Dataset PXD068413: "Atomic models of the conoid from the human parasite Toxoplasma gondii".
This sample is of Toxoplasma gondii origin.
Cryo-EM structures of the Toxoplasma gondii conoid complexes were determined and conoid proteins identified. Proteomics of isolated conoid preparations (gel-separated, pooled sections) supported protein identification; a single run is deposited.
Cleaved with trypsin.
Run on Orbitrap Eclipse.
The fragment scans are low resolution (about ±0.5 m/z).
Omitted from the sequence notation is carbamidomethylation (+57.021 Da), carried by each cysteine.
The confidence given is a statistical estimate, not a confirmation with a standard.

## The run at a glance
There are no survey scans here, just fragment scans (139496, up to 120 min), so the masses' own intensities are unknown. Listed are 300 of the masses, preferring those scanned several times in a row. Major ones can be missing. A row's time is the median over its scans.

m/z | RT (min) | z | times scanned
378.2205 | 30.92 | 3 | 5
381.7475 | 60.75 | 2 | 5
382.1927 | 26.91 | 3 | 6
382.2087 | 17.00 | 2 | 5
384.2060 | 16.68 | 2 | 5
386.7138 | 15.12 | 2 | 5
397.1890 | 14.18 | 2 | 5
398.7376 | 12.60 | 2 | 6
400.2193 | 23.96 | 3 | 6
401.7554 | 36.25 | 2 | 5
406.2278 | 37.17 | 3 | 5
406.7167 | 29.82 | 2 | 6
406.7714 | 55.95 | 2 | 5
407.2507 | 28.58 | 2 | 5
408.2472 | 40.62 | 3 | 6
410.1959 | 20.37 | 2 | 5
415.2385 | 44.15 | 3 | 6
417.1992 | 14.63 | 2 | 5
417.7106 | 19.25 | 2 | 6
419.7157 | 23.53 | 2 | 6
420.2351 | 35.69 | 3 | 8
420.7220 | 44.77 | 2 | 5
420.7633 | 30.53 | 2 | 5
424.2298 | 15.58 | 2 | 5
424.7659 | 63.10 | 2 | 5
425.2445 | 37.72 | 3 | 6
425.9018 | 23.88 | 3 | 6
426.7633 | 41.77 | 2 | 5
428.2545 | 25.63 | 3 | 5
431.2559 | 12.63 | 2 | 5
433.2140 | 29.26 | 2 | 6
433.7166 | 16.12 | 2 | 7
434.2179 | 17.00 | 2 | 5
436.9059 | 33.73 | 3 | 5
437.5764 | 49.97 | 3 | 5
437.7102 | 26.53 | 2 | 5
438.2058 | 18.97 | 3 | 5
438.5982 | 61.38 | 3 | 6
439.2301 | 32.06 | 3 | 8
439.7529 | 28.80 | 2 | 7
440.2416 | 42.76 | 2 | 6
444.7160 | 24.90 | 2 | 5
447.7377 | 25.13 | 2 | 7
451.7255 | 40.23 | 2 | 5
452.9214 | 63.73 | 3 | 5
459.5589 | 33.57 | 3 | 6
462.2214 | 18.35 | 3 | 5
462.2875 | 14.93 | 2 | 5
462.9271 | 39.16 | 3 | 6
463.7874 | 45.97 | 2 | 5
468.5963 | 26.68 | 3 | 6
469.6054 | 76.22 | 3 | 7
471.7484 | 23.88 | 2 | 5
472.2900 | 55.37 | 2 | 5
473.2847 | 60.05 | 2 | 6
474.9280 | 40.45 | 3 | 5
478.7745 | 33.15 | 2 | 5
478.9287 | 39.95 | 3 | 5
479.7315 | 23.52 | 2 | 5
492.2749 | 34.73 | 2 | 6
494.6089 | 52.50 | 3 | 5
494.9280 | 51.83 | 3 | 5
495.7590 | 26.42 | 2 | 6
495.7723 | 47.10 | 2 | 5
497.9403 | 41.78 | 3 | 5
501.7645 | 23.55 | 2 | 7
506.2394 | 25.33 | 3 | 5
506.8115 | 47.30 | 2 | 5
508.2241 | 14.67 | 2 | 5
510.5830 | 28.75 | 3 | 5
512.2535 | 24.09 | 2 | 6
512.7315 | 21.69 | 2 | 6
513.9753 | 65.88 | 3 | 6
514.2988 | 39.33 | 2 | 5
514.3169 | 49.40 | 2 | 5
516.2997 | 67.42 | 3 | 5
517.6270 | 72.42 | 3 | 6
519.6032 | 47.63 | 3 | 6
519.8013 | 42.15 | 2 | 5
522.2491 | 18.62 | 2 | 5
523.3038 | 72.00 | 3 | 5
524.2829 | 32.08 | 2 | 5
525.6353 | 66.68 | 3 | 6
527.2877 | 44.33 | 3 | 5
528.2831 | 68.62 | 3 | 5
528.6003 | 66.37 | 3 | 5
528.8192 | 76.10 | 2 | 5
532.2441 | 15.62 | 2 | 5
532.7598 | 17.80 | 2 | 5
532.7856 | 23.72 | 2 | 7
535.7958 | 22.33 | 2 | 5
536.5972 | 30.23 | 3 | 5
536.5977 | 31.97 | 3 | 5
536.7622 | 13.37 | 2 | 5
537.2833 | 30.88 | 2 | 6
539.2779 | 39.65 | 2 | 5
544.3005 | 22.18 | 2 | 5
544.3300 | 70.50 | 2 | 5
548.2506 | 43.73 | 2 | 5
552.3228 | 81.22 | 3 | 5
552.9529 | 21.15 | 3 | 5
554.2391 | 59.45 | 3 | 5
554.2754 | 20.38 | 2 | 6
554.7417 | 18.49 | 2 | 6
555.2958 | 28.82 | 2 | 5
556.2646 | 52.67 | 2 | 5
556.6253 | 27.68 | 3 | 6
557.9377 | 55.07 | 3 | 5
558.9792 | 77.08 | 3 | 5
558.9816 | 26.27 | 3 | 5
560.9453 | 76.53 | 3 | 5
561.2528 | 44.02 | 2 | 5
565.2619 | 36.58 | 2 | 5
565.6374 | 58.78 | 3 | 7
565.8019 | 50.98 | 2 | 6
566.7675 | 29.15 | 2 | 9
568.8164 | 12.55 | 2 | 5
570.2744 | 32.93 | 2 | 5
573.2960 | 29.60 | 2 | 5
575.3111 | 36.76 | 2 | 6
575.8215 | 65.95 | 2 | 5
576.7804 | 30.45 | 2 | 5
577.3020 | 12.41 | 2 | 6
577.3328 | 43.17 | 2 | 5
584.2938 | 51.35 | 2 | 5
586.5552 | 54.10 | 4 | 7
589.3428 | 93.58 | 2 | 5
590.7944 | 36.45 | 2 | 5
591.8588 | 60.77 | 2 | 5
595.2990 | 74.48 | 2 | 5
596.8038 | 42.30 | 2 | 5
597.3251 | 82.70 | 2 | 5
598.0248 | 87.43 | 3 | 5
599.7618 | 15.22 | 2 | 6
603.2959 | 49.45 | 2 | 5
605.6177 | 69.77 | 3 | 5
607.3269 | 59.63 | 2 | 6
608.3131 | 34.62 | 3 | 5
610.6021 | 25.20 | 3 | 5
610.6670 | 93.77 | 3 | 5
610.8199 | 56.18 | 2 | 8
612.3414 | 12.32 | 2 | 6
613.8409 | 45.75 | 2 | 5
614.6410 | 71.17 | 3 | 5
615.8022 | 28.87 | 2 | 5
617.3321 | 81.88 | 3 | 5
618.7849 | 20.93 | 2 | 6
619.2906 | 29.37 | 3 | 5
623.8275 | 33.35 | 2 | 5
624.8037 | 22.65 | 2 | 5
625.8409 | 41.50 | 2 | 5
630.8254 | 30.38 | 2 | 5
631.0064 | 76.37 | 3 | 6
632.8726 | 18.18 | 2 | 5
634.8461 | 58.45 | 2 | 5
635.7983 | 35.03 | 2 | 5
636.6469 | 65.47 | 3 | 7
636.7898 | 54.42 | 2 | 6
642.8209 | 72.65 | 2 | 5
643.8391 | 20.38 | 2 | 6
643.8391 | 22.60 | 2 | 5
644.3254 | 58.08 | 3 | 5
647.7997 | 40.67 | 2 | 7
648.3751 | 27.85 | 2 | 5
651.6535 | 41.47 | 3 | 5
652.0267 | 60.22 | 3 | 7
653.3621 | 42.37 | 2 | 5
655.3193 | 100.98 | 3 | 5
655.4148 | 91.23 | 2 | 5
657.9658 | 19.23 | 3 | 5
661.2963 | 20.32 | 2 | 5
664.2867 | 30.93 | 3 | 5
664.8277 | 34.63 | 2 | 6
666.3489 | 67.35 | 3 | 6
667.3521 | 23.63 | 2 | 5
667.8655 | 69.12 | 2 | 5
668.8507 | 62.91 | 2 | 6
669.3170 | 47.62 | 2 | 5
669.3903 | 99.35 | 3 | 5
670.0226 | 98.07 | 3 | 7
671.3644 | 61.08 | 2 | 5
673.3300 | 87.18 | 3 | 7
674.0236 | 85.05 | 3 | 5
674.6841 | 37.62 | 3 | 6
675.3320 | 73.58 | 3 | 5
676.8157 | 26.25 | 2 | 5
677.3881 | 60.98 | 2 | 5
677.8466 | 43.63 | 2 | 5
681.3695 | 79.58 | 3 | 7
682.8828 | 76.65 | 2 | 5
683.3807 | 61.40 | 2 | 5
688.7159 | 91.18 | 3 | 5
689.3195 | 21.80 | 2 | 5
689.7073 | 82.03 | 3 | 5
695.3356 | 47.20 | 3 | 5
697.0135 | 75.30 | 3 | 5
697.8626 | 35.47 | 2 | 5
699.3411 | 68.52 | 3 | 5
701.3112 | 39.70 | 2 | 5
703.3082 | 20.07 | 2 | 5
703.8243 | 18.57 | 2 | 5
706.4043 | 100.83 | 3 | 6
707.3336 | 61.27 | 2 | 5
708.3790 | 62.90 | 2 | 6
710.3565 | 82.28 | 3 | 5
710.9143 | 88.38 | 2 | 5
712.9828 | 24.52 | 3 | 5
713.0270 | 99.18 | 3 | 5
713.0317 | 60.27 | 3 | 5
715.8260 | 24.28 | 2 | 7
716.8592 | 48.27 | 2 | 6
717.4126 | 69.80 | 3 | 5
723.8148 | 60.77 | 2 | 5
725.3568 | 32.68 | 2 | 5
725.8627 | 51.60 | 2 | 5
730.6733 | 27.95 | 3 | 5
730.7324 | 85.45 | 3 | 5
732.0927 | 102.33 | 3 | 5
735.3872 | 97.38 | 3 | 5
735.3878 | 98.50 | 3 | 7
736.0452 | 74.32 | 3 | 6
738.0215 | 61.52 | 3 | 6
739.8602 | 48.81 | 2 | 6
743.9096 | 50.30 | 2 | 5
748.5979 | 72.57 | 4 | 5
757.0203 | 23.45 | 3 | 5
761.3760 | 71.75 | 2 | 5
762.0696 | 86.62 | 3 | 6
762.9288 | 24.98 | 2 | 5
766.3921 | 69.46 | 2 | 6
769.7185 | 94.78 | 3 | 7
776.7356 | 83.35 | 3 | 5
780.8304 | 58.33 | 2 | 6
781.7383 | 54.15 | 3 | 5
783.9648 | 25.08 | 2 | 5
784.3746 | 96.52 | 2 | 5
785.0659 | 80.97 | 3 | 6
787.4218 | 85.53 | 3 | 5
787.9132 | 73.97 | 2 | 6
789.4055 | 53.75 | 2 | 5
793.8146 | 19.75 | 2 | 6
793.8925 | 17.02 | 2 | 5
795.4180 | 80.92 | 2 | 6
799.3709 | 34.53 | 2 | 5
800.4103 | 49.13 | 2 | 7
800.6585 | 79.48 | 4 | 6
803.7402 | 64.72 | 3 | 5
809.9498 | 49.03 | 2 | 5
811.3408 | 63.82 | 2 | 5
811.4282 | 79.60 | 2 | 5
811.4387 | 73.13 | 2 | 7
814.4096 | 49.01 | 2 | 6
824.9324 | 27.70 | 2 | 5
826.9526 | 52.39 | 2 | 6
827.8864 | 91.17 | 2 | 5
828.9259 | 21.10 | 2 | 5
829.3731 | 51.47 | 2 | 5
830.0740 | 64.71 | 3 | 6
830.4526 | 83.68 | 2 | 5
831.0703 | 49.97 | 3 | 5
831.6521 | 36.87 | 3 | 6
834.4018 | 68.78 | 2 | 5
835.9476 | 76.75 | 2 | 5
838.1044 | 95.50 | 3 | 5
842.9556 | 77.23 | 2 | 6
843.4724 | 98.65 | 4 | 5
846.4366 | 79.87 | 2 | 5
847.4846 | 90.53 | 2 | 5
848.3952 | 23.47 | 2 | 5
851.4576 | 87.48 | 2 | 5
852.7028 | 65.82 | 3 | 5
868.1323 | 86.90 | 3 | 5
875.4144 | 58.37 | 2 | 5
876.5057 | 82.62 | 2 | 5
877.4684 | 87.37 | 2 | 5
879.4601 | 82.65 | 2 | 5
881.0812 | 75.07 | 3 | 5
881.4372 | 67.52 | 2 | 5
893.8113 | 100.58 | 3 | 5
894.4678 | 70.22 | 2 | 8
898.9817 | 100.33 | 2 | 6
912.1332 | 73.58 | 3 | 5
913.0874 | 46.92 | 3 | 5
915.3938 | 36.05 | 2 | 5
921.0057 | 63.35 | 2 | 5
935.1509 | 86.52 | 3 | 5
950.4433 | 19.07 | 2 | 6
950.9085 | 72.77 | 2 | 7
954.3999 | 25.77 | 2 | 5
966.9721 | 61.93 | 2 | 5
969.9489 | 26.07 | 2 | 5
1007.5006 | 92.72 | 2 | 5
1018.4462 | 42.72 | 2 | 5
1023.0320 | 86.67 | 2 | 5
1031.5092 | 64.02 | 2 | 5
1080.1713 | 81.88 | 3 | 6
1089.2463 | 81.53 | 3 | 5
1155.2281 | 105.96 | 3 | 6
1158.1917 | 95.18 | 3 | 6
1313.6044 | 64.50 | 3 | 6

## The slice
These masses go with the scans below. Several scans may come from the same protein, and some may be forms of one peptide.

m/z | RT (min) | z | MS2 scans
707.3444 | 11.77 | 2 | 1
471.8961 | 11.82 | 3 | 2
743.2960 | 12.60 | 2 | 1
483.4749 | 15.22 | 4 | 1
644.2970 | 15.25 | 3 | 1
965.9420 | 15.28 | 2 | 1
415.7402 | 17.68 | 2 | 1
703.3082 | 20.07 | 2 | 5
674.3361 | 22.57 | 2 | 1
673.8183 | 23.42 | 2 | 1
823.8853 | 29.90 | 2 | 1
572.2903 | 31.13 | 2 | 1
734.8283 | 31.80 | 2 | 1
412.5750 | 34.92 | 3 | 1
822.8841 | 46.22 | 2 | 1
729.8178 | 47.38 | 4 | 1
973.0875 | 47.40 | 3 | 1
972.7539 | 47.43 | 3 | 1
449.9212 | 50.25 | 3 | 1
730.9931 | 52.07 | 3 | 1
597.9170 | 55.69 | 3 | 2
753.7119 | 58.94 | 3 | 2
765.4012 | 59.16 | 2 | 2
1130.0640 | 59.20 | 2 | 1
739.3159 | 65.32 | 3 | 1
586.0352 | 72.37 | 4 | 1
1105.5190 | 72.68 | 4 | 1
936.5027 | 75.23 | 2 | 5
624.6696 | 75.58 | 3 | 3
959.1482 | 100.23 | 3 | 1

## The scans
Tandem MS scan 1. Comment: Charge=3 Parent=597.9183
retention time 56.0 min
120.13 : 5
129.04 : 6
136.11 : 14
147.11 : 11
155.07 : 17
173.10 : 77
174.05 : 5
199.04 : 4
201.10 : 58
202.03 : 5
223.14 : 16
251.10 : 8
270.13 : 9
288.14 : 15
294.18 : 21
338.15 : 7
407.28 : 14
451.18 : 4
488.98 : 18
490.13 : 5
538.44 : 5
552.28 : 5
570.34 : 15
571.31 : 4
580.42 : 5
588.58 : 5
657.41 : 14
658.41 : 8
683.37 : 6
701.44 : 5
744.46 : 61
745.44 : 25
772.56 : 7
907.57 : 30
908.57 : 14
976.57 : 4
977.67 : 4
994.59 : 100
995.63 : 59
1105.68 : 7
Ion assignments: -
Likeliest peptide: unknown

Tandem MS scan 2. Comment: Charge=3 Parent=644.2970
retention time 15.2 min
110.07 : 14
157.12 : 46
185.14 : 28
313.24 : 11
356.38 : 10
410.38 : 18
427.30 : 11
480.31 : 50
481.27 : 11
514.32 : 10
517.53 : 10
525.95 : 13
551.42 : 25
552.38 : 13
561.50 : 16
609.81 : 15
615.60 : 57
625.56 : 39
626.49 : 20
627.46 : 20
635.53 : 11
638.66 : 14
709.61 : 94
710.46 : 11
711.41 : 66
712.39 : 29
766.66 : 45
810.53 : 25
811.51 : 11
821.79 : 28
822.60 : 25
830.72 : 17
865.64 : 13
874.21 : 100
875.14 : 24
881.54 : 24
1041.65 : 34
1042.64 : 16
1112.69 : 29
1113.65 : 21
Ion assignments: 480.31 [y(4)+], 551.42 [y(5)+ +A], 711.41 [y(6)+ +C], 356.38 [y(6)++], 810.53 [y(7)+ +V], 881.54 [y(8)+ +A], 1041.65 [y(9)+ +C], 1112.69 [y(10)+ +A], 625.56 [y(11)++ +H], 709.61 [y(13)++ +PA], 766.66 [y(14)++ +N], 830.72 [y(15)++ +Q], 874.21 [y(16)++ +S], 615.60 [y(17)+++ +P], 185.14 [b(2)+ +SP], 514.32 [b(5)+ +SQN], 410.38 [b(8)++ +PAH], 525.95 [b(10)++ +AC], 561.50 [b(11)++ +A], 157.12 [a(2)+ or y(1)-H2O+], 638.66 [precursor-H2O+++], 110.07 [imm H], 481.27 [y(4)+ iso1], 712.39 [y(6)+ iso1], 811.51 [y(7)+ iso1], 1042.64 [y(9)+ iso1], 1113.65 [y(10)+ iso1]
Likeliest peptide: SPSQNPAHACAVCAPHAR (99%)

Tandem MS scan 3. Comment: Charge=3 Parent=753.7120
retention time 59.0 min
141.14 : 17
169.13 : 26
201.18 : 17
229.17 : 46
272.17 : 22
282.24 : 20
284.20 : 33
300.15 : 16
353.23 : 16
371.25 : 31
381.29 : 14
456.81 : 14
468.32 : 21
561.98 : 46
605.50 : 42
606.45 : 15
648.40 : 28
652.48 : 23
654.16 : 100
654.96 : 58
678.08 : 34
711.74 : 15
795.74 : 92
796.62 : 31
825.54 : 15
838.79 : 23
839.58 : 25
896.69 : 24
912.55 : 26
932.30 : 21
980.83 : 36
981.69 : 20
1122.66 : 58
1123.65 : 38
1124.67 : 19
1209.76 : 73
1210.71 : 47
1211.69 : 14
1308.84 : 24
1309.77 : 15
Ion assignments: 272.17 [y(2)+ +PR], 825.54 [y(7)+], 912.55 [y(8)+ +S], 456.81 [y(8)++], 1122.66 [y(10)+ +PL], 561.98 [y(10)++], 1209.76 [y(11)+ +S], 605.50 [y(11)++], 1308.84 [y(12)+ +V], 711.74 [y(13)++ +L], 795.74 [y(15)++ +PA], 896.69 [y(17)++ +DS], 932.30 [y(18)++ +A], 980.83 [y(19)++ +P], 654.16 [y(19)+++], 678.08 [y(20)+++ +A], 229.17 [b(2)+ +LD], 300.15 [b(3)+ +A], 468.32 [b(5)+ +PA], 282.24 [b(3)-H2O+], 652.48 [b(7)-H2O+], 648.40 [y(6)-NH3+ or y(19)-H2O+++], 838.79 [y(16)++ or b(9)+], 1123.65 [y(10)+ iso1], 1210.71 [y(11)+ iso1], 1309.77 [y(12)+ iso1]
Likeliest peptide: LDAPADSPALVSPLSCGHAQPR (99%)

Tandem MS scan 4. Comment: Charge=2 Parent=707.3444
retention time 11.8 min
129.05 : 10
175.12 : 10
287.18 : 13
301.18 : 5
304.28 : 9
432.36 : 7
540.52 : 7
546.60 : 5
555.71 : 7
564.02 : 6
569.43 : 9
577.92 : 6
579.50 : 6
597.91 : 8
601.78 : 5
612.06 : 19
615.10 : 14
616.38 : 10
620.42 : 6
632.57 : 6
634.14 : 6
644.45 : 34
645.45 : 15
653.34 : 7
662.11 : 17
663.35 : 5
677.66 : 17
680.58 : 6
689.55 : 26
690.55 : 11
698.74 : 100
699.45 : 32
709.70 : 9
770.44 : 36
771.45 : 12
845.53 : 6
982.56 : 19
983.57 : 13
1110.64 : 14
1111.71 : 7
Ion assignments: 175.12 [y(1)+ +R], 569.43 [y(4)+ +PHC], 770.44 [y(6)+ +SN], 982.56 [y(8)+ +PD], 1110.64 [y(9)+ +K], 555.71 [y(9)++], 634.14 [y(10)++ +R], 304.28 [b(2)+ +FR], 432.36 [b(3)+ +K], 644.45 [b(5)+ +PD], 845.53 [b(7)+ +SN], 540.52 [b(9)++ +PH], 620.42 [b(10)++ +C], 287.18 [b(2)-NH3+], 698.74 [precursor-H2O++], 645.45 [b(5)+ iso1], 771.45 [y(6)+ iso1], 983.57 [y(8)+ iso1], 1111.71 [y(9)+ iso1]
Likeliest peptide: FRKPDSNPHCR (99%)

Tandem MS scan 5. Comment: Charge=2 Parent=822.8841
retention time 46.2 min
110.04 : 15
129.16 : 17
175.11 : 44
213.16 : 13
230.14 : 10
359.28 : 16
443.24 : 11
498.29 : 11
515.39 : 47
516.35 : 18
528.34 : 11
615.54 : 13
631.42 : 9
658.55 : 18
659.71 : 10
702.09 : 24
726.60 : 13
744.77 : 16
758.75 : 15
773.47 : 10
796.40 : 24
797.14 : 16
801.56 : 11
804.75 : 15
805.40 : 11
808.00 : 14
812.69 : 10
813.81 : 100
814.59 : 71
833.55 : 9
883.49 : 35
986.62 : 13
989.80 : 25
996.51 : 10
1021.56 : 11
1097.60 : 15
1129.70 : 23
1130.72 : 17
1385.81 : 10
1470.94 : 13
Ion assignments: 796.40 [y(7)+], 883.49 [y(8)+ +S], 996.51 [y(9)+ +L], 1097.60 [y(10)+ +T], 758.75 [y(14)++], 129.16 [y(1)-H2O+], 213.16 [b(2)-H2O+], 443.24 [b(4)-H2O+], 631.42 [b(6)-H2O+], 813.81 [precursor-H2O++]
Likeliest peptide: ETETSTLSSAFSQEK (90%)

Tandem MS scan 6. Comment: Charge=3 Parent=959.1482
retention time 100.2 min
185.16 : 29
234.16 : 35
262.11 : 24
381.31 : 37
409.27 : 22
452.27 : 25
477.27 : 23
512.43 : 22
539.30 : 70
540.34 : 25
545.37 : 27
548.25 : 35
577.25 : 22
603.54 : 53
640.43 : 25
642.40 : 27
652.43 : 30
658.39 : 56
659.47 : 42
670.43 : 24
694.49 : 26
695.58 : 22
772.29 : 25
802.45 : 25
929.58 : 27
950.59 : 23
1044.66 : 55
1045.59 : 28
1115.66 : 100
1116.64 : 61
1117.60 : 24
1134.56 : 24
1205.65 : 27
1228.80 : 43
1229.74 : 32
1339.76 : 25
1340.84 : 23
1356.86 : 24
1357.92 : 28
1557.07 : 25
Ion assignments: 234.16 [y(2)+ +SK], 381.31 [y(3)+ +F], 452.27 [y(4)+ +A], 539.30 [y(5)+ +S], 652.43 [y(6)+ +I], 929.58 [y(8)+ +NY], 1044.66 [y(9)+ +D], 1115.66 [y(10)+ +A], 1228.80 [y(11)+ +L], 1356.86 [y(12)+ +Q], 1557.07 [y(14)+ +SL], 185.16 [b(2)+ +IA], 658.39 [b(7)+], 802.45 [b(9)+ +SG], 1134.56 [b(12)+ +GM[Oxidation]Q], 1205.65 [b(13)+ +A], 603.54 [b(13)++], 1339.76 [y(12)-NH3+], 640.43 [b(7)-H2O+], 694.49 [b(15)-H2O++], 540.34 [y(5)+ iso1], 1045.59 [y(9)+ iso1], 1116.64 [y(10)+ iso1], 1229.74 [y(11)+ iso1], 1340.84 [y(12)-NH3+ iso1]
Likeliest peptide: IAETSGVSGGM[Oxidation]QALSLQLADNYISAFSK isolated at M+1 (90%)

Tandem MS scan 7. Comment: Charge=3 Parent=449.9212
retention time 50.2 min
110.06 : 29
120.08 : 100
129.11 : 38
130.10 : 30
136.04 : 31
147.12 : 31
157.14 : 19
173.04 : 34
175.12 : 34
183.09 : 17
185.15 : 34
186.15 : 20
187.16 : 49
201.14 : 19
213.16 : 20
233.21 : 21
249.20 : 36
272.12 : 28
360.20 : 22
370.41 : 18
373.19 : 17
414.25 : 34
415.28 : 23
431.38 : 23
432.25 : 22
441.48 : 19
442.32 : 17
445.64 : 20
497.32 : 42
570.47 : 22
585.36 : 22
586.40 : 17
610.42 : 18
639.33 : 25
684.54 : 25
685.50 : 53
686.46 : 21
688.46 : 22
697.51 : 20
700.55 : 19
Ion assignments: 175.12 [y(1)+ +R], 360.20 [y(3)+ +AN], 497.32 [y(4)+ +H], 249.20 [y(4)++], 441.48 [y(8)++], 157.14 [y(1)-H2O+], 272.12 [y(2)-NH3+], 610.42 [y(5)+ or y(12)++], 110.06 [imm H]
Likeliest peptide: QPGALSALLHANR (90%)

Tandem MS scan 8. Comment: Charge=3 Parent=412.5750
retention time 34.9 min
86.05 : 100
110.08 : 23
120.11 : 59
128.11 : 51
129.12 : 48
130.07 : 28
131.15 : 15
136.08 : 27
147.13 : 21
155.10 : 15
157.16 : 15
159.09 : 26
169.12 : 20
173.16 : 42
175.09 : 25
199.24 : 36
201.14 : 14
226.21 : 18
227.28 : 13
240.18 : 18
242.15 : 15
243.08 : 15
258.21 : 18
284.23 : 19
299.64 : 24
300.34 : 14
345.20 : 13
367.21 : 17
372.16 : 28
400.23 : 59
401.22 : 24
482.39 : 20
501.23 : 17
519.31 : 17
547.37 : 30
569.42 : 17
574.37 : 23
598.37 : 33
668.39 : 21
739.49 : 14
Ion assignments: 147.13 [y(1)+ +K], 284.23 [y(2)+ +H], 199.24 [y(3)++ +L], 569.42 [y(5)+ +AT], 668.39 [y(6)+ +V], 739.49 [y(7)+ +A], 159.09 [b(2)+ +AS], 240.18 [b(6)-H2O++], 86.05 [imm L/I], 110.08 [imm H]
Likeliest peptide: ASLGPAAVATLHK (99%)

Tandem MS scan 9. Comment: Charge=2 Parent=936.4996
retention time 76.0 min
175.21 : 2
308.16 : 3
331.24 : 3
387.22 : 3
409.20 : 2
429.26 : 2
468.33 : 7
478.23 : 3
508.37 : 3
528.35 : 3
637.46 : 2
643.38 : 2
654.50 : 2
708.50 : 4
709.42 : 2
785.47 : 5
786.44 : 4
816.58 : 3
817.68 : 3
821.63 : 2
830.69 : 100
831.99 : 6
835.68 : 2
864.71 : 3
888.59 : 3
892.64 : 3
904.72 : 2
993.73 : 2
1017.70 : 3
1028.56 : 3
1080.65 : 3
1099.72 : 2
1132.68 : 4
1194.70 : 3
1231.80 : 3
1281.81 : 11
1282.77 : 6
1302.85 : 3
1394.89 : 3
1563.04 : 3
Ion assignments: 175.21 [y(1)+ +R], 468.33 [y(4)+ +PPV], 654.50 [y(6)+ +SV], 817.68 [y(7)+ +Y], 888.59 [y(8)+ +A], 1017.70 [y(9)+ +E], 1132.68 [y(10)+ +D], 1231.80 [y(11)+ +V], 1302.85 [y(12)+ +A], 1563.04 [y(14)+ +PY], 830.69 [y(15)++ +P], 637.46 [y(6)-NH3+], 821.63 [y(15)-H2O++]
Likeliest peptide: LVPPYAVDEAYSVPPVR (99%)

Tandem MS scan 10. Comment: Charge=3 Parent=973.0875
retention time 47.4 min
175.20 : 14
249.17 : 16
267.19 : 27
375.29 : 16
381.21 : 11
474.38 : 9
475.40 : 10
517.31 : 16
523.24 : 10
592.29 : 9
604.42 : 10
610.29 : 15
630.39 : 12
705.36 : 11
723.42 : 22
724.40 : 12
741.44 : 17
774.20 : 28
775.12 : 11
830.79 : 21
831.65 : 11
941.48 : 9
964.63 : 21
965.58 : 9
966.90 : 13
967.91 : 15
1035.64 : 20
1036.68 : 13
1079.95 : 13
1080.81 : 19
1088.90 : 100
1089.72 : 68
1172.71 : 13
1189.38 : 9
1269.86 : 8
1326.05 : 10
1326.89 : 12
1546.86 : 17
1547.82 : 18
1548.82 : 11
Ion assignments: 175.20 [y(1)+ +R], 604.42 [y(5)+], 964.63 [y(8)+ +CSI], 1035.64 [y(9)+ +A], 1172.71 [y(10)+ +H], 1546.86 [y(13)+ +PYN], 774.20 [y(13)++], 830.79 [y(14)++ +L], 1088.90 [y(19)++], 1326.05 [y(23)++], 267.19 [b(2)+ +EH], 381.21 [b(3)+ +N], 741.44 [b(6)+ +CSI], 941.48 [b(16)++], 705.36 [b(18)+++ +AC], 249.17 [b(2)-H2O+], 523.24 [b(4)-H2O+], 610.29 [b(5)-H2O+], 723.42 [b(6)-H2O+], 967.91 [y(16)++ or b(17)-H2O++], 966.90 [precursor-H2O+++], 965.58 [y(8)+ iso1], 1036.68 [y(9)+ iso1], 1547.82 [y(13)+ iso1]
Likeliest peptide: EHNCSIPSGCDLPYNHACSIAQTER isolated at M+1 (85%)

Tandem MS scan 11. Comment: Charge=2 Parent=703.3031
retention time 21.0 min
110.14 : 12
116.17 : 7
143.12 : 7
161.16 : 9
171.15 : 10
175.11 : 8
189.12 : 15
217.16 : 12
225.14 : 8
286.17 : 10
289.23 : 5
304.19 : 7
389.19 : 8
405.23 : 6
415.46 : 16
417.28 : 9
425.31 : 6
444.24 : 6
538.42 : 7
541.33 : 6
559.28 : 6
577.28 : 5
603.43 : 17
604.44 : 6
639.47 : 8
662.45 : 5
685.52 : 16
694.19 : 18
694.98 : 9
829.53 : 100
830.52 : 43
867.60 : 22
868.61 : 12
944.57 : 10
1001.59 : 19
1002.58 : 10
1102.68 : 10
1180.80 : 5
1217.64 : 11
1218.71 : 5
Ion assignments: 175.11 [y(1)+ +R], 289.23 [y(2)+ +N], 417.28 [y(3)+ +Q], 603.43 [y(4)+ +W], 829.53 [y(6)+ +PE], 415.46 [y(6)++], 944.57 [y(7)+ +D], 1001.59 [y(8)+ +G], 1102.68 [y(9)+ +T], 1217.64 [y(10)+ +D], 189.12 [b(2)+ +ST], 304.19 [b(3)+ +D], 405.23 [b(4)+ +T], 577.28 [b(6)+ +GD], 171.15 [b(2)-H2O+], 286.17 [b(3)-H2O+], 444.24 [b(5)-H2O+], 559.28 [b(6)-H2O+], 161.16 [a(2)+], 694.19 [precursor-H2O++], 604.44 [y(4)+ iso1], 830.52 [y(6)+ iso1], 1002.58 [y(8)+ iso1], 1218.71 [y(10)+ iso1]
Likeliest peptide: STDTGDPEWQNR (99%)

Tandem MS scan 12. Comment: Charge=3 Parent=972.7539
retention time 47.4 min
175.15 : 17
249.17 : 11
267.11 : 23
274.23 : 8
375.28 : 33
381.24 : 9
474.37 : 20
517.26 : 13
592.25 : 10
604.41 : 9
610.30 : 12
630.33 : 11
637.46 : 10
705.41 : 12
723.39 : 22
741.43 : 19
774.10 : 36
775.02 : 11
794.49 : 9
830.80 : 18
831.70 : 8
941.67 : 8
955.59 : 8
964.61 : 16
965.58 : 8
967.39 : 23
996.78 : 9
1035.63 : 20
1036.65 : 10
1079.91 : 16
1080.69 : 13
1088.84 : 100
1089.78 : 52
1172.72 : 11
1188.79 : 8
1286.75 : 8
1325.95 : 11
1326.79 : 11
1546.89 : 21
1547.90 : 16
Ion assignments: 175.15 [y(1)+ +R], 604.41 [y(5)+], 964.61 [y(8)+ +CSI], 1035.63 [y(9)+ +A], 1172.72 [y(10)+ +H], 1286.75 [y(11)+ +N], 1546.89 [y(13)+ +PY], 774.10 [y(13)++], 830.80 [y(14)++ +L], 996.78 [y(17)++ +GCD], 1088.84 [y(19)++ +PS], 1188.79 [y(21)++ +SI], 1325.95 [y(23)++ +NC], 381.24 [b(3)+ +EHN], 741.43 [b(6)+ +CSI], 941.67 [b(16)++], 705.41 [b(18)+++ +AC], 249.17 [b(2)-H2O+], 610.30 [b(5)-H2O+], 723.39 [b(6)-H2O+], 267.11 [b(2)+ or y(4)++], 965.58 [y(8)+ iso1], 1036.65 [y(9)+ iso1], 1547.90 [y(13)+ iso1]
Likeliest peptide: EHNCSIPSGCDLPYNHACSIAQTER (99%)

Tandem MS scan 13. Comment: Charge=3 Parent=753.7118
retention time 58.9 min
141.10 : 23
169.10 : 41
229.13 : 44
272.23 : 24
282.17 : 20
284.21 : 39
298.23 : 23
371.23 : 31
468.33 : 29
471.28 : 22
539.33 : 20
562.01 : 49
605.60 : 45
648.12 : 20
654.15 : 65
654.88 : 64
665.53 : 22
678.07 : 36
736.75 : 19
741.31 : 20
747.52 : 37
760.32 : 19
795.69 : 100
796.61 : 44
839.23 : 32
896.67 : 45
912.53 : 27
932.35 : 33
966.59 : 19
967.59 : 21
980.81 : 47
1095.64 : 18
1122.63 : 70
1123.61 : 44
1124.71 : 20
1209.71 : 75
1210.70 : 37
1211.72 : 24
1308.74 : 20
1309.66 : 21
The same precursor as scan 3 and at about the same time. Recurring here: that scan's y(11)++, y(12)+, y(15)++, y(17)++, y(18)++, y(19)++, y(19)+++ and y(20)+++.
Ion assignments: 272.23 [y(2)+ +PR], 471.28 [y(4)+ +AQ], 912.53 [y(8)+], 1122.63 [y(10)+ +PL], 562.01 [y(10)++], 1209.71 [y(11)+ +S], 605.60 [y(11)++], 1308.74 [y(12)+ +V], 654.88 [y(12)++], 795.69 [y(15)++ +PAL], 839.23 [y(16)++ +S], 896.67 [y(17)++ +D], 932.35 [y(18)++ +A], 980.81 [y(19)++ +P], 654.15 [y(19)+++], 678.07 [y(20)+++ +A], 229.13 [b(2)+ +LD], 468.33 [b(5)+ +APA], 282.17 [b(3)-H2O+], 665.53 [y(6)+ or b(14)-H2O++], 1123.61 [y(10)+ iso1], 1210.70 [y(11)+ iso1]
Likeliest peptide: LDAPADSPALVSPLSCGHAQPR (99%)

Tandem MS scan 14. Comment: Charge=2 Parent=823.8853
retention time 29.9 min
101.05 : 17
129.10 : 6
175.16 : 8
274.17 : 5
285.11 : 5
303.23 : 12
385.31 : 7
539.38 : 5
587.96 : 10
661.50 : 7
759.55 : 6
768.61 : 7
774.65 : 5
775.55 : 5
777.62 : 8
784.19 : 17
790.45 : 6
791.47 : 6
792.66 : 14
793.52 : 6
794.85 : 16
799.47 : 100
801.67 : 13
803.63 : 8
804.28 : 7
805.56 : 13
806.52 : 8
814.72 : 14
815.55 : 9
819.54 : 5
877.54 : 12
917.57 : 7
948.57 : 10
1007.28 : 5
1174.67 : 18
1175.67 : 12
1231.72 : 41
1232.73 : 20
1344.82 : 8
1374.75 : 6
Ion assignments: 661.50 [y(7)+], 790.45 [y(8)+ +E], 877.54 [y(9)+ +S], 948.57 [y(10)+ +A], 539.38 [y(11)++ +E], 1174.67 [y(12)+ +P], 587.96 [y(12)++], 1231.72 [y(13)+ +G], 1344.82 [y(14)+ +I], 303.23 [b(3)+ +SSQ], 285.11 [b(3)-H2O+], 814.72 [precursor-H2O++], 1175.67 [y(12)+ iso1], 1232.73 [y(13)+ iso1]
Likeliest peptide: SSQIGPEASEAEAASGR (99%)

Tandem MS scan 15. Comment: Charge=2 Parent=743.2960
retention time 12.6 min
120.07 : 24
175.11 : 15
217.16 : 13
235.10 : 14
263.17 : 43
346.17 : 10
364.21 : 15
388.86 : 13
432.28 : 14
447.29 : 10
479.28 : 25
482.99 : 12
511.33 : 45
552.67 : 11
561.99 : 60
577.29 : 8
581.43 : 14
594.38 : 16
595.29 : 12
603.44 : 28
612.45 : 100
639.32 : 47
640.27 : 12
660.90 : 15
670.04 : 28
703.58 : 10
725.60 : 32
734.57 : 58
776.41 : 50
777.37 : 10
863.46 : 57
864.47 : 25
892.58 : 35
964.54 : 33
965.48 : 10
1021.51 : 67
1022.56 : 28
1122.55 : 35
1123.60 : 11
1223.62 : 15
Ion assignments: 175.11 [y(1)+ +R], 479.28 [y(4)+ +SGC], 639.32 [y(5)+ +C], 776.41 [y(6)+ +H], 388.86 [y(6)++], 863.46 [y(7)+ +S], 432.28 [y(7)++], 964.54 [y(8)+ +T], 482.99 [y(8)++], 1021.51 [y(9)+ +G], 511.33 [y(9)++], 1122.55 [y(10)+ +T], 561.99 [y(10)++], 1223.62 [y(11)+ +T], 612.45 [y(11)++], 670.04 [y(12)++ +D], 263.17 [b(2)+ +FD], 364.21 [b(3)+ +T], 603.44 [y(11)-H2O++], 660.90 [y(12)-H2O++], 346.17 [b(3)-H2O+], 447.29 [b(4)-H2O+], 235.10 [a(2)+], 734.57 [precursor-H2O++], 640.27 [y(5)+ iso1], 777.37 [y(6)+ iso1], 864.47 [y(7)+ iso1], 965.48 [y(8)+ iso1], 1022.56 [y(9)+ iso1], 1123.60 [y(10)+ iso1]
Likeliest peptide: FDTTGTSHCSGCR (99%)

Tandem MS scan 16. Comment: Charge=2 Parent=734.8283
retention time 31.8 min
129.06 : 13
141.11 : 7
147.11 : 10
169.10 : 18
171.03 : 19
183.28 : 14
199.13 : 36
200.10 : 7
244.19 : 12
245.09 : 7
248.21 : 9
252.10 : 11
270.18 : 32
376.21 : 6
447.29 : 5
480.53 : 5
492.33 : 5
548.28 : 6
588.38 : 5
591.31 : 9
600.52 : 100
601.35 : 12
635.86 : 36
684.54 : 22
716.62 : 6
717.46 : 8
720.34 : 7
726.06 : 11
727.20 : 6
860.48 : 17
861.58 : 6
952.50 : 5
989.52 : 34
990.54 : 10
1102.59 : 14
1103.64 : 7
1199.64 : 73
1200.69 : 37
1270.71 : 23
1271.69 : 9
Ion assignments: -
Likeliest peptide: unknown

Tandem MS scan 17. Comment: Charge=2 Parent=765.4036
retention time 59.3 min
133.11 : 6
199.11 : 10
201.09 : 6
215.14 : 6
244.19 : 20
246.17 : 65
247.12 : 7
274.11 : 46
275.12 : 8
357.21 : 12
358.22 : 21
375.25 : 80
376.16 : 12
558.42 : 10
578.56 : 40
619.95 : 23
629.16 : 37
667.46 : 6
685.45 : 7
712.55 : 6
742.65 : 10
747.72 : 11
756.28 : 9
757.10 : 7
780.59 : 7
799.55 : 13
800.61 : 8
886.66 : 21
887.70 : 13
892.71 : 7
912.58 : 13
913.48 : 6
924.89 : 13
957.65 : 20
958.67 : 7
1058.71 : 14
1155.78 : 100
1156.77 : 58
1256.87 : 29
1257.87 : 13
Ion assignments: 244.19 [y(2)+ +PK], 358.22 [y(3)+ +N], 558.42 [y(5)+ +SL], 742.65 [y(7)+ +LA], 799.55 [y(8)+ +G], 886.66 [y(9)+ +S], 957.65 [y(10)+ +A], 1058.71 [y(11)+ +T], 1155.78 [y(12)+ +P], 578.56 [y(12)++], 1256.87 [y(13)+ +T], 685.45 [y(14)++ +L], 274.11 [b(2)+ +CL], 375.25 [b(3)+ +T], 619.95 [y(13)-H2O++], 357.21 [b(3)-H2O+], 133.11 [a(1)+], 246.17 [a(2)+], 629.16 [y(13)++ or y(6)+], 756.28 [precursor-H2O++], 376.16 [b(3)+ iso1], 800.61 [y(8)+ iso1], 887.70 [y(9)+ iso1], 958.67 [y(10)+ iso1], 1156.77 [y(12)+ iso1], 1257.87 [y(13)+ iso1]
Likeliest peptide: CLTPTASGLASLNPK (99%)

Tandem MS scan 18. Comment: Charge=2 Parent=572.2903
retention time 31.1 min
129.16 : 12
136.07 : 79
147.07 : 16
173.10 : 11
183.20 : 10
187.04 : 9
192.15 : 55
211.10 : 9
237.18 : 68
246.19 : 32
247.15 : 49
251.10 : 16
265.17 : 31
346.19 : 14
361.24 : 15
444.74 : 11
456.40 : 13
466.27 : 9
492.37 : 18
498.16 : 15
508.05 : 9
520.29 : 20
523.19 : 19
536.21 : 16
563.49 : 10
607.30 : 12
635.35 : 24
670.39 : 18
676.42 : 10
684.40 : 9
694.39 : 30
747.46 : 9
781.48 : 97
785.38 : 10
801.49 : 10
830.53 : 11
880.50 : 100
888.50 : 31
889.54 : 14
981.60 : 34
Ion assignments: -
Likeliest peptide: no confident match

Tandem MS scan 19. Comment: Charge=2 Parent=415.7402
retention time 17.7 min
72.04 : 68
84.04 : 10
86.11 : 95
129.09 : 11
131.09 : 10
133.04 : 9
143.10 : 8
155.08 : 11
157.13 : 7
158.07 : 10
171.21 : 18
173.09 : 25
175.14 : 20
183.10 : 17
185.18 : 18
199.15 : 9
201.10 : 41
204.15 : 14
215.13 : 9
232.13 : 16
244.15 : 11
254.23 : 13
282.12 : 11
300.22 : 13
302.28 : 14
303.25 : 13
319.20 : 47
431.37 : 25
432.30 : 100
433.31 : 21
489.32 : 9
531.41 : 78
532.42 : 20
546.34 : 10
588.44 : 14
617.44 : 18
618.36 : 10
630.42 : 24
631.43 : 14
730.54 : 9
Ion assignments: -
Likeliest peptide: no reliable match

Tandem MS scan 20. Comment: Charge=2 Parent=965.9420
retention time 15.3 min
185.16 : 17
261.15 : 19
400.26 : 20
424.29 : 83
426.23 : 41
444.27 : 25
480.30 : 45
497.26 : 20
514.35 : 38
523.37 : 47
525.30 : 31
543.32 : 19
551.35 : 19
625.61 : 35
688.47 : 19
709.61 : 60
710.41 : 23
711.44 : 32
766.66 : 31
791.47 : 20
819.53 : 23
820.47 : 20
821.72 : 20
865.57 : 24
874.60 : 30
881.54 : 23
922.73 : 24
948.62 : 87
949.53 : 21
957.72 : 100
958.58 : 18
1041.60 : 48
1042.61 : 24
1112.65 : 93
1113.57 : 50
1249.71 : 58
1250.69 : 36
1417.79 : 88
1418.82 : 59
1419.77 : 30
The same neutral mass as scan 2, in a different charge state and at about the same time. Shared peaks include that scan's y(5)+, y(6)+, y(8)+, y(9)+, y(10)+, y(11)++, y(13)++ and y(14)++.
Ion assignments: 480.30 [y(4)+], 551.35 [y(5)+ +A], 711.44 [y(6)+ +C], 881.54 [y(8)+ +AV], 1041.60 [y(9)+ +C], 1112.65 [y(10)+ +A], 1249.71 [y(11)+ +H], 625.61 [y(11)++], 1417.79 [y(13)+ +PA], 709.61 [y(13)++], 766.66 [y(14)++ +N], 922.73 [y(17)++ +PSQ], 185.16 [b(2)+ +SP], 400.26 [b(4)+ +SQ], 514.35 [b(5)+ +N], 819.53 [b(8)+ +PAH], 497.26 [b(5)-NH3+], 791.47 [a(8)+], 1042.61 [y(9)+ iso1], 1113.57 [y(10)+ iso1], 1250.69 [y(11)+ iso1], 1418.82 [y(13)+ iso1]
Likeliest peptide: SPSQNPAHACAVCAPHAR (99%)

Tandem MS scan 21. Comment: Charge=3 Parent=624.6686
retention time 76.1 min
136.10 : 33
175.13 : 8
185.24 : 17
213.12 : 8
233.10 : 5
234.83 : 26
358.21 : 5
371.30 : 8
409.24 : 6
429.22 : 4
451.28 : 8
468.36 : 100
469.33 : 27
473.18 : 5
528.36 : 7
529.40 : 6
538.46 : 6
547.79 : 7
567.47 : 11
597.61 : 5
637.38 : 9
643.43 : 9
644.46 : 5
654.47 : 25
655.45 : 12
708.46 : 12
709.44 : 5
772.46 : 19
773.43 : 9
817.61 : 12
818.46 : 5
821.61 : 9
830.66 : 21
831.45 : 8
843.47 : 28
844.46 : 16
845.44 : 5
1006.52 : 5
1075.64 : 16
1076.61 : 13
Same neutral mass as scan 9, at another charge and at about the same time. Shared peaks include scan 9's y(1)+, y(4)+, y(6)+, y(7)+ and y(15)++.
Ion assignments: 175.13 [y(1)+ +R], 371.30 [y(3)+ +PV], 468.36 [y(4)+ +P], 234.83 [y(4)++], 567.47 [y(5)+ +V], 654.47 [y(6)+ +S], 817.61 [y(7)+ +Y], 409.24 [y(7)++], 830.66 [y(15)++], 213.12 [b(2)+ +LV], 528.36 [b(10)++], 451.28 [y(4)-NH3+], 637.38 [y(6)-NH3+], 821.61 [y(15)-H2O++], 185.24 [a(2)+], 136.10 [imm Y], 469.33 [y(4)+ iso1], 655.45 [y(6)+ iso1], 818.46 [y(7)+ iso1]
Likeliest peptide: LVPPYAVDEAYSVPPVR (90%)

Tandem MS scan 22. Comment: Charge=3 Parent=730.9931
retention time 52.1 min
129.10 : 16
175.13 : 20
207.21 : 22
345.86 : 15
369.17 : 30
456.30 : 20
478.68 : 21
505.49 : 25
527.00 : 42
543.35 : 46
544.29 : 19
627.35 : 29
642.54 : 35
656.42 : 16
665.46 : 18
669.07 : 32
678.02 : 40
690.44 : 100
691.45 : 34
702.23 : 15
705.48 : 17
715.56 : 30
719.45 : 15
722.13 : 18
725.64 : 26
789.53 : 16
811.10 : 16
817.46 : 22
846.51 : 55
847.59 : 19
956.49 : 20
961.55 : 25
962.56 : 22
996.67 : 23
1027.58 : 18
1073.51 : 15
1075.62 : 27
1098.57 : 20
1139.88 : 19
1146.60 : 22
Ion assignments: 175.13 [y(1)+ +R], 456.30 [y(4)+ +GHS], 543.35 [y(5)+ +S], 690.44 [y(6)+ +F], 345.86 [y(6)++], 789.53 [y(7)+ +V], 846.51 [y(8)+ +G], 961.55 [y(9)+ +D], 1075.62 [y(10)+ +N], 1146.60 [y(11)+ +A], 702.23 [b(13)++], 715.56 [y(14)-H2O++], 369.17 [b(3)-NH3+], 1027.58 [b(9)-H2O+], 1098.57 [b(10)-H2O+], 656.42 [b(5)-NH3+ or y(18)+++], 956.49 [b(8)-H2O+ or b(18)-H2O++], 544.29 [y(5)+ iso1], 691.45 [y(6)+ iso1], 847.59 [y(8)+ iso1]
Likeliest peptide: QPCWTAETAANDGVFSGHSR (90%)

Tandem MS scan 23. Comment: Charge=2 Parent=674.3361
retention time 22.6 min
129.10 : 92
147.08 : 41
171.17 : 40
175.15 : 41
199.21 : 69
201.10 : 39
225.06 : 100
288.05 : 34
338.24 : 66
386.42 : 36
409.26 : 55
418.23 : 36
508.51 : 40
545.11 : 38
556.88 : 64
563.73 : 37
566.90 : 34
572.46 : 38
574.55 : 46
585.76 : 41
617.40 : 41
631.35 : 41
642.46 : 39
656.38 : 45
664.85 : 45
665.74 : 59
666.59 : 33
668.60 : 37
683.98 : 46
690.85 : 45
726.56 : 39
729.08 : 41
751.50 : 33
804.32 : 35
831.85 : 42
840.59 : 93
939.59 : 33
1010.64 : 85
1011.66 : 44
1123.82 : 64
Ion assignments: 175.15 [y(1)+ +R], 418.23 [y(4)+ +GSV], 840.59 [y(8)+], 939.59 [y(9)+ +V], 1010.64 [y(10)+ +A], 1123.82 [y(11)+ +L], 225.06 [b(2)+ +SH], 338.24 [b(3)+ +L], 409.26 [b(4)+ +A], 508.51 [b(5)+ +V], 665.74 [precursor-H2O++], 1011.66 [y(10)+ iso1]
Likeliest peptide: SHLAVGYSDGSVR (99%)

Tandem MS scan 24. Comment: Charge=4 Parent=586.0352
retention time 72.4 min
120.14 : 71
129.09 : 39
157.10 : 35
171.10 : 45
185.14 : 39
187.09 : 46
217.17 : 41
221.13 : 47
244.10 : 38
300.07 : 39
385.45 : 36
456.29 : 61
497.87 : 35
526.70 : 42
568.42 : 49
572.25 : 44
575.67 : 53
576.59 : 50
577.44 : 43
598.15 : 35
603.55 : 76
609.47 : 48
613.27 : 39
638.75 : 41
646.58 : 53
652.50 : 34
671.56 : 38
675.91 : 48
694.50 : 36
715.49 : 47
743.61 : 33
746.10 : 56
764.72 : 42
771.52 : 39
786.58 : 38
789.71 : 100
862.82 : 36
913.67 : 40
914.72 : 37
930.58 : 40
Ion assignments: 603.55 [y(11)++], 638.75 [y(12)++ +A], 746.10 [y(14)++ +TL], 497.87 [y(14)+++], 789.71 [y(15)++ +S], 526.70 [y(15)+++], 862.82 [y(16)++ +F], 913.67 [y(17)++ +T], 609.47 [y(17)+++], 652.50 [y(18)+++ +E], 187.09 [b(2)+ +EG], 300.07 [b(3)+ +L], 786.58 [b(15)++], 157.10 [y(1)-H2O+], 120.14 [imm F]
Likeliest peptide: EGLSETFSTLAHAVQNSHEAGR (90%)

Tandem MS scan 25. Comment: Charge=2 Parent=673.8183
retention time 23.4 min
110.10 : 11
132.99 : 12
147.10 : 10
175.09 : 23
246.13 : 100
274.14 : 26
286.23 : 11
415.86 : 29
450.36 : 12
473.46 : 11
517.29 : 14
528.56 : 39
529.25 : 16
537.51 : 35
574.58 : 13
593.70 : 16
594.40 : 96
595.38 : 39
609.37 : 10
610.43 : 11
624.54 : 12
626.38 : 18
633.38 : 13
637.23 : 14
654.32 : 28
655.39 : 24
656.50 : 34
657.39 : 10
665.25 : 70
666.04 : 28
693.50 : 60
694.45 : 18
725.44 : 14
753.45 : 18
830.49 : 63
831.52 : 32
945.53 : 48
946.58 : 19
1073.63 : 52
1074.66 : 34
Ion assignments: 175.09 [y(1)+ +R], 450.36 [y(3)+ +FQ], 594.40 [y(5)+ +GS], 693.50 [y(6)+ +V], 830.49 [y(7)+ +H], 415.86 [y(7)++], 945.53 [y(8)+ +D], 473.46 [y(8)++], 1073.63 [y(9)+ +Q], 274.14 [b(2)+ +CI], 517.29 [b(4)+ +QD], 654.32 [b(5)+ +H], 753.45 [b(6)+ +V], 286.23 [y(2)-NH3+], 637.23 [b(5)-NH3+], 132.99 [a(1)+], 246.13 [a(2)+], 626.38 [a(5)+], 725.44 [a(6)+], 537.51 [y(4)+ or y(9)++], 665.25 [precursor-H2O++], 110.10 [imm H], 595.38 [y(5)+ iso1], 694.45 [y(6)+ iso1], 831.52 [y(7)+ iso1], 946.58 [y(8)+ iso1], 1074.66 [y(9)+ iso1]
Likeliest peptide: CIQDHVGSFQR (99%)

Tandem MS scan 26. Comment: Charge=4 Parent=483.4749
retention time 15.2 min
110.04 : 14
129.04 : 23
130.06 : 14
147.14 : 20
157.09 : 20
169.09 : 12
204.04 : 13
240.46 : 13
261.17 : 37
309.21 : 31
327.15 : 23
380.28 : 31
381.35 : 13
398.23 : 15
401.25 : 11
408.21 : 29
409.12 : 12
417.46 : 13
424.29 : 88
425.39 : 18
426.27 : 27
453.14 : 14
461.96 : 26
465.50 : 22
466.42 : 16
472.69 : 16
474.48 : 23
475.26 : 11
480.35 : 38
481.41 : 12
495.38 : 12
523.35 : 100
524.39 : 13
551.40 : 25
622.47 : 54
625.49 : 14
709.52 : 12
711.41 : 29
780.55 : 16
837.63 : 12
The same neutral mass as scan 20, at another charge and at about the same time. Shared peaks include that scan's y(4)+, y(5)+, y(6)+, y(11)++ and y(13)++.
Ion assignments: 480.35 [y(4)+], 551.40 [y(5)+ +A], 711.41 [y(6)+ +C], 625.49 [y(11)++], 417.46 [y(11)+++], 709.52 [y(13)++ +PA], 157.09 [a(2)+ or y(1)-H2O+], 110.04 [imm H], 481.41 [y(4)+ iso1]
Likeliest peptide: SPSQNPAHACAVCAPHAR (90%)

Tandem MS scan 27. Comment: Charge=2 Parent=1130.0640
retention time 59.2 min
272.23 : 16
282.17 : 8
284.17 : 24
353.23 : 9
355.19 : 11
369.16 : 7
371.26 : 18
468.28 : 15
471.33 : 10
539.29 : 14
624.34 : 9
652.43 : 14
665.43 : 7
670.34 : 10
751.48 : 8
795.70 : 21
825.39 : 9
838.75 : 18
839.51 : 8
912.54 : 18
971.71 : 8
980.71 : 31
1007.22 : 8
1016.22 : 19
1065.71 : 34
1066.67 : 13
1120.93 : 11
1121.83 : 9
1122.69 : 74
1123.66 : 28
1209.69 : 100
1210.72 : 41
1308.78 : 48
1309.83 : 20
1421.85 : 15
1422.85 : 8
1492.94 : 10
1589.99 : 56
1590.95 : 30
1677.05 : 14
Same neutral mass as scan 13, at another charge and at about the same time. Recurring here: that scan's b(5)+, y(4)+, y(8)+, y(10)+, y(11)+, y(12)+, y(15)++ and y(19)++.
Ion assignments: 471.33 [y(4)+], 665.43 [y(6)+ +GH], 825.39 [y(7)+ +C], 912.54 [y(8)+ +S], 1122.69 [y(10)+ +PL], 1209.69 [y(11)+ +S], 1308.78 [y(12)+ +V], 1421.85 [y(13)+ +L], 1492.94 [y(14)+ +A], 1589.99 [y(15)+ +P], 795.70 [y(15)++], 1677.05 [y(16)+ +S], 980.71 [y(19)++ +PAD], 1016.22 [y(20)++ +A], 468.28 [b(5)+], 670.34 [b(7)+ +DS], 971.71 [y(19)-H2O++], 1007.22 [y(20)-H2O++], 282.17 [b(3)-H2O+], 652.43 [b(7)-H2O+], 369.16 [a(4)+], 272.23 [a(3)+ or y(2)+], 1123.66 [y(10)+ iso1], 1210.72 [y(11)+ iso1], 1309.83 [y(12)+ iso1], 1422.85 [y(13)+ iso1], 1590.95 [y(15)+ iso1]
Likeliest peptide: LDAPADSPALVSPLSCGHAQPR (99%)

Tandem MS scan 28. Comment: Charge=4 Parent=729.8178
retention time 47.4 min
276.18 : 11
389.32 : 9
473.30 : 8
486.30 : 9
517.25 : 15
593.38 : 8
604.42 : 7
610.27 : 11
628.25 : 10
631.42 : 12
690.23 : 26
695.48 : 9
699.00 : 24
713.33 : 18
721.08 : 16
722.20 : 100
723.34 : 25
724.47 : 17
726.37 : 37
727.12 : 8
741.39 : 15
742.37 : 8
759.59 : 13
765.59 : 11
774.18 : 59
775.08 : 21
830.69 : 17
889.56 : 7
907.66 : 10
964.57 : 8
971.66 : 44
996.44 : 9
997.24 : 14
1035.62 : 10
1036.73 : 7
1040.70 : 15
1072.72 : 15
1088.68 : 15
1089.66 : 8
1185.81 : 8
Same neutral mass as scan 12, in a different charge state and at about the same time. Shared peaks include scan 12's b(6)+, y(5)+, y(8)+, y(9)+, y(13)++, y(14)++, y(17)++ and y(19)++.
Ion assignments: 604.42 [y(5)+], 964.57 [y(8)+ +CSI], 1035.62 [y(9)+ +A], 774.18 [y(13)++], 830.69 [y(14)++ +L], 996.44 [y(17)++ +GCD], 1088.68 [y(19)++ +PS], 726.37 [y(19)+++], 628.25 [b(5)+], 741.39 [b(6)+ +I], 610.27 [b(5)-H2O+], 713.33 [a(6)+], 742.37 [b(6)+ iso1], 1036.73 [y(9)+ iso1]
Likeliest peptide: EHNCSIPSGCDLPYNHACSIAQTER (90%)

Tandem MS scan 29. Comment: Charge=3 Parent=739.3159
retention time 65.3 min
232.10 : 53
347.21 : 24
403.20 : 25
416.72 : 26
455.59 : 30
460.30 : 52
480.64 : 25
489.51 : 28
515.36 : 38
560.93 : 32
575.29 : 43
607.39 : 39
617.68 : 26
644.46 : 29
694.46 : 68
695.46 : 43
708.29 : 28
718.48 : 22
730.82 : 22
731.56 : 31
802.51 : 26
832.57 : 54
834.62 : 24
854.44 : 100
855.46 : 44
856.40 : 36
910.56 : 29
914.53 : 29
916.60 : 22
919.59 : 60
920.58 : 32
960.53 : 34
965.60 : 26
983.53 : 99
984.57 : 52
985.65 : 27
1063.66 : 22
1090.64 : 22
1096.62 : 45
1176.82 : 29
Ion assignments: 232.10 [y(2)+ +GR], 347.21 [y(3)+ +D], 460.30 [y(4)+ +L], 607.39 [y(5)+ +F], 694.46 [y(6)+ +S], 854.44 [y(7)+ +C], 983.53 [y(8)+ +E], 1096.62 [y(9)+ +L], 575.29 [b(6)+], 416.72 [b(8)++ +PC], 960.53 [b(9)+ +Q], 480.64 [b(9)++], 560.93 [b(10)++ +C], 617.68 [b(11)++ +L], 644.46 [a(7)+], 855.46 [y(7)+ iso1], 984.57 [y(8)+ iso1]
Likeliest peptide: DPHPAGPCQCLECSFLDGR (99%)

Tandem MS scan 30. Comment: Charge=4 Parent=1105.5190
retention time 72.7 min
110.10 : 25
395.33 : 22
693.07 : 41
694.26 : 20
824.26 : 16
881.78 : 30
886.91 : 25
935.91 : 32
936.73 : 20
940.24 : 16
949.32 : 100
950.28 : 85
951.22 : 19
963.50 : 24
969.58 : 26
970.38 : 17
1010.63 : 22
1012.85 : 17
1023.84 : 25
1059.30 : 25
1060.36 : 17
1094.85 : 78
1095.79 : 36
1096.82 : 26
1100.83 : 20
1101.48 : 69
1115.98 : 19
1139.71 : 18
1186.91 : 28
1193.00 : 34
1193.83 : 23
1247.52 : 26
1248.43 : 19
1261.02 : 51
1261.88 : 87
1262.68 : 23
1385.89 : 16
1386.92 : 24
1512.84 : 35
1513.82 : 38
Ion assignments: 1010.63 [y(9)+], 1139.71 [y(10)+ +E], 1512.84 [y(13)+ +PFE], 1115.98 [y(20)++], 1186.91 [y(22)++ +AA], 1385.89 [y(25)++ +DHF], 395.33 [b(3)+ +RTH], 693.07 [b(12)++], 824.26 [b(14)++ +YV], 881.78 [b(15)++ +D], 1023.84 [b(17)++ +HF], 1059.30 [b(18)++ +A], 1094.85 [b(19)++ +A], 1193.00 [b(21)++ +PV], 1261.02 [b(22)++ +H], 935.91 [b(25)+++ +PGE], 1100.83 [precursor-H2O++++], 110.10 [imm H], 1513.82 [y(13)+ iso1]
Likeliest peptide: RTHPPESVYTTDYVDHFAAPVHPGETPFEESQTSFSPTR isolated at M+2 (90%)

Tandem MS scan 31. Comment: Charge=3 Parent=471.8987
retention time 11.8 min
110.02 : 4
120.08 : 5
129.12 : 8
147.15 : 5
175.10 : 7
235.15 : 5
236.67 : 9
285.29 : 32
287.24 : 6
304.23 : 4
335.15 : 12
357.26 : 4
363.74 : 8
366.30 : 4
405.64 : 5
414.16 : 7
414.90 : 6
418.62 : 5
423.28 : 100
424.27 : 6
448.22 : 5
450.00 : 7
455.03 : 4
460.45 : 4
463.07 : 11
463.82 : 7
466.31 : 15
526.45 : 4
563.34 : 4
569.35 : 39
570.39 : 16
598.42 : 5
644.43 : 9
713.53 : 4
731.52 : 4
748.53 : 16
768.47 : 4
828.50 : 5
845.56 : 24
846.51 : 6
Same neutral mass as scan 4, in a different charge state and at about the same time. Recurring here: that scan's b(2)+, b(5)+, b(7)+, y(1)+ and y(4)+.
Ion assignments: 175.10 [y(1)+ +R], 335.15 [y(2)+ +C], 236.67 [y(3)++ +H], 569.35 [y(4)+ +P], 285.29 [y(4)++], 304.23 [b(2)+ +FR], 644.43 [b(5)+ +KPD], 731.52 [b(6)+ +S], 366.30 [b(6)++], 845.56 [b(7)+ +N], 287.24 [b(2)-NH3+], 713.53 [b(6)-H2O+], 828.50 [b(7)-NH3+], 463.07 [b(8)-H2O++], 423.28 [b(7)++ or y(10)+++], 466.31 [precursor-H2O+++], 110.02 [imm H], 570.39 [y(4)+ iso1], 846.51 [b(7)+ iso1]
Likeliest peptide: FRKPDSNPHCR (99%)

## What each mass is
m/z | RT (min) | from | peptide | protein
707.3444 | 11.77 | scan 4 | FRKPDSNPHCR | Uncharacterized protein (A0A7J6JUE4)
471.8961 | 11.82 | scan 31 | FRKPDSNPHCR | Uncharacterized protein (A0A7J6JUE4)
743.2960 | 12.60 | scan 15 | FDTTGTSHCSGCR | Uncharacterized protein (A0A7J6JUE4)
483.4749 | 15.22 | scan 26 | SPSQNPAHACAVCAPHAR | Uncharacterized protein (A0A7J6JUE4)
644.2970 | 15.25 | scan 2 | SPSQNPAHACAVCAPHAR | Uncharacterized protein (A0A7J6JUE4)
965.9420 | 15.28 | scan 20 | SPSQNPAHACAVCAPHAR | Uncharacterized protein (A0A7J6JUE4)
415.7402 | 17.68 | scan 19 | unlabelled | -
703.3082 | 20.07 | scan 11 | STDTGDPEWQNR | Uncharacterized protein (A0A7J6JUE4)
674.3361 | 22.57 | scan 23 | SHLAVGYSDGSVR | WD domain, G-beta repeat-containing protein (A0A7J6K469)
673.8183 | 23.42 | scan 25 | CIQDHVGSFQR | Uncharacterized protein (A0A7J6JUE4)
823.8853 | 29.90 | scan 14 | SSQIGPEASEAEAASGR | CRAL/TRIO domain protein (S8GEX7)
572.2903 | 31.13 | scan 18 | unlabelled | -
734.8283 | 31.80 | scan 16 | unlabelled | -
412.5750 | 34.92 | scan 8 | ASLGPAAVATLHK | CRAL/TRIO domain protein (S8GEX7)
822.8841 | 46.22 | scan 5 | ETETSTLSSAFSQEK | WD domain, G-beta repeat-containing protein (A0A7J6K469)
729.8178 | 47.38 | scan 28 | EHNCSIPSGCDLPYNHACSIAQTER | Uncharacterized protein (A0A7J6JUE4)
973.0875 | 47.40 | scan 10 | EHNCSIPSGCDLPYNHACSIAQTER isolated at M+1 | Uncharacterized protein (A0A7J6JUE4)
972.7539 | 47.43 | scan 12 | EHNCSIPSGCDLPYNHACSIAQTER | Uncharacterized protein (A0A7J6JUE4)
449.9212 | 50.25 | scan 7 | QPGALSALLHANR | WD domain, G-beta repeat-containing protein (A0A7J6K469)
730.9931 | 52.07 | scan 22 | QPCWTAETAANDGVFSGHSR | Uncharacterized protein (A0A7J6JUE4)
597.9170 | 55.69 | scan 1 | unlabelled | -
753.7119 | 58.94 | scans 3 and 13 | LDAPADSPALVSPLSCGHAQPR | Uncharacterized protein (A0A7J6JUE4)
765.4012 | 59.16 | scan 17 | CLTPTASGLASLNPK | Uncharacterized protein (A0A7J6JUE4)
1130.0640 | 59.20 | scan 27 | LDAPADSPALVSPLSCGHAQPR | Uncharacterized protein (A0A7J6JUE4)
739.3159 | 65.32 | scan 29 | DPHPAGPCQCLECSFLDGR | Uncharacterized protein (A0A7J6JUE4)
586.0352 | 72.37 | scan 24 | EGLSETFSTLAHAVQNSHEAGR | WD domain, G-beta repeat-containing protein (A0A7J6K469)
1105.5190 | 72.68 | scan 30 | RTHPPESVYTTDYVDHFAAPVHPGETPFEESQTSFSPTR isolated at M+2 | Uncharacterized protein (A0A7J6JUE4)
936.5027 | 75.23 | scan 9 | LVPPYAVDEAYSVPPVR | Uncharacterized protein (A0A7J6JUE4)
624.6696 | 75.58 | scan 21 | LVPPYAVDEAYSVPPVR | Uncharacterized protein (A0A7J6JUE4)
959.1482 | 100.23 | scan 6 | IAETSGVSGGM[Oxidation]QALSLQLADNYISAFSK isolated at M+1 | SPFH domain / Band 7 family protein (S8GU03)

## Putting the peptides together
- Scans 2, 3, 4, 9, 10, 11, 12, 13, 15, 17, 20, 21, 22, 25, 26, 27, 28, 29, 30 and 31: 12 peptides of Uncharacterized protein (TGRH88_060860, A0A7J6JUE4). These scans cover residues 24-40, 50-82, 97-115, 151-161, 182-220, 235-259, 264-294, 356-375, 378-389 and 404-418 of its 447 residues.
- Scans 5, 7, 23 and 24: 4 peptides of WD domain, G-beta repeat-containing protein (TGRH88_076490, A0A7J6K469). These scans cover residues 85-97, 1111-1125, 1409-1421 and 1988-2009 of its 2467 residues.
- Scans 8 and 14: 2 peptides of CRAL/TRIO domain protein (TGME49_282170, S8GEX7). These scans cover residues 208-220 and 472-488 of its 575 residues.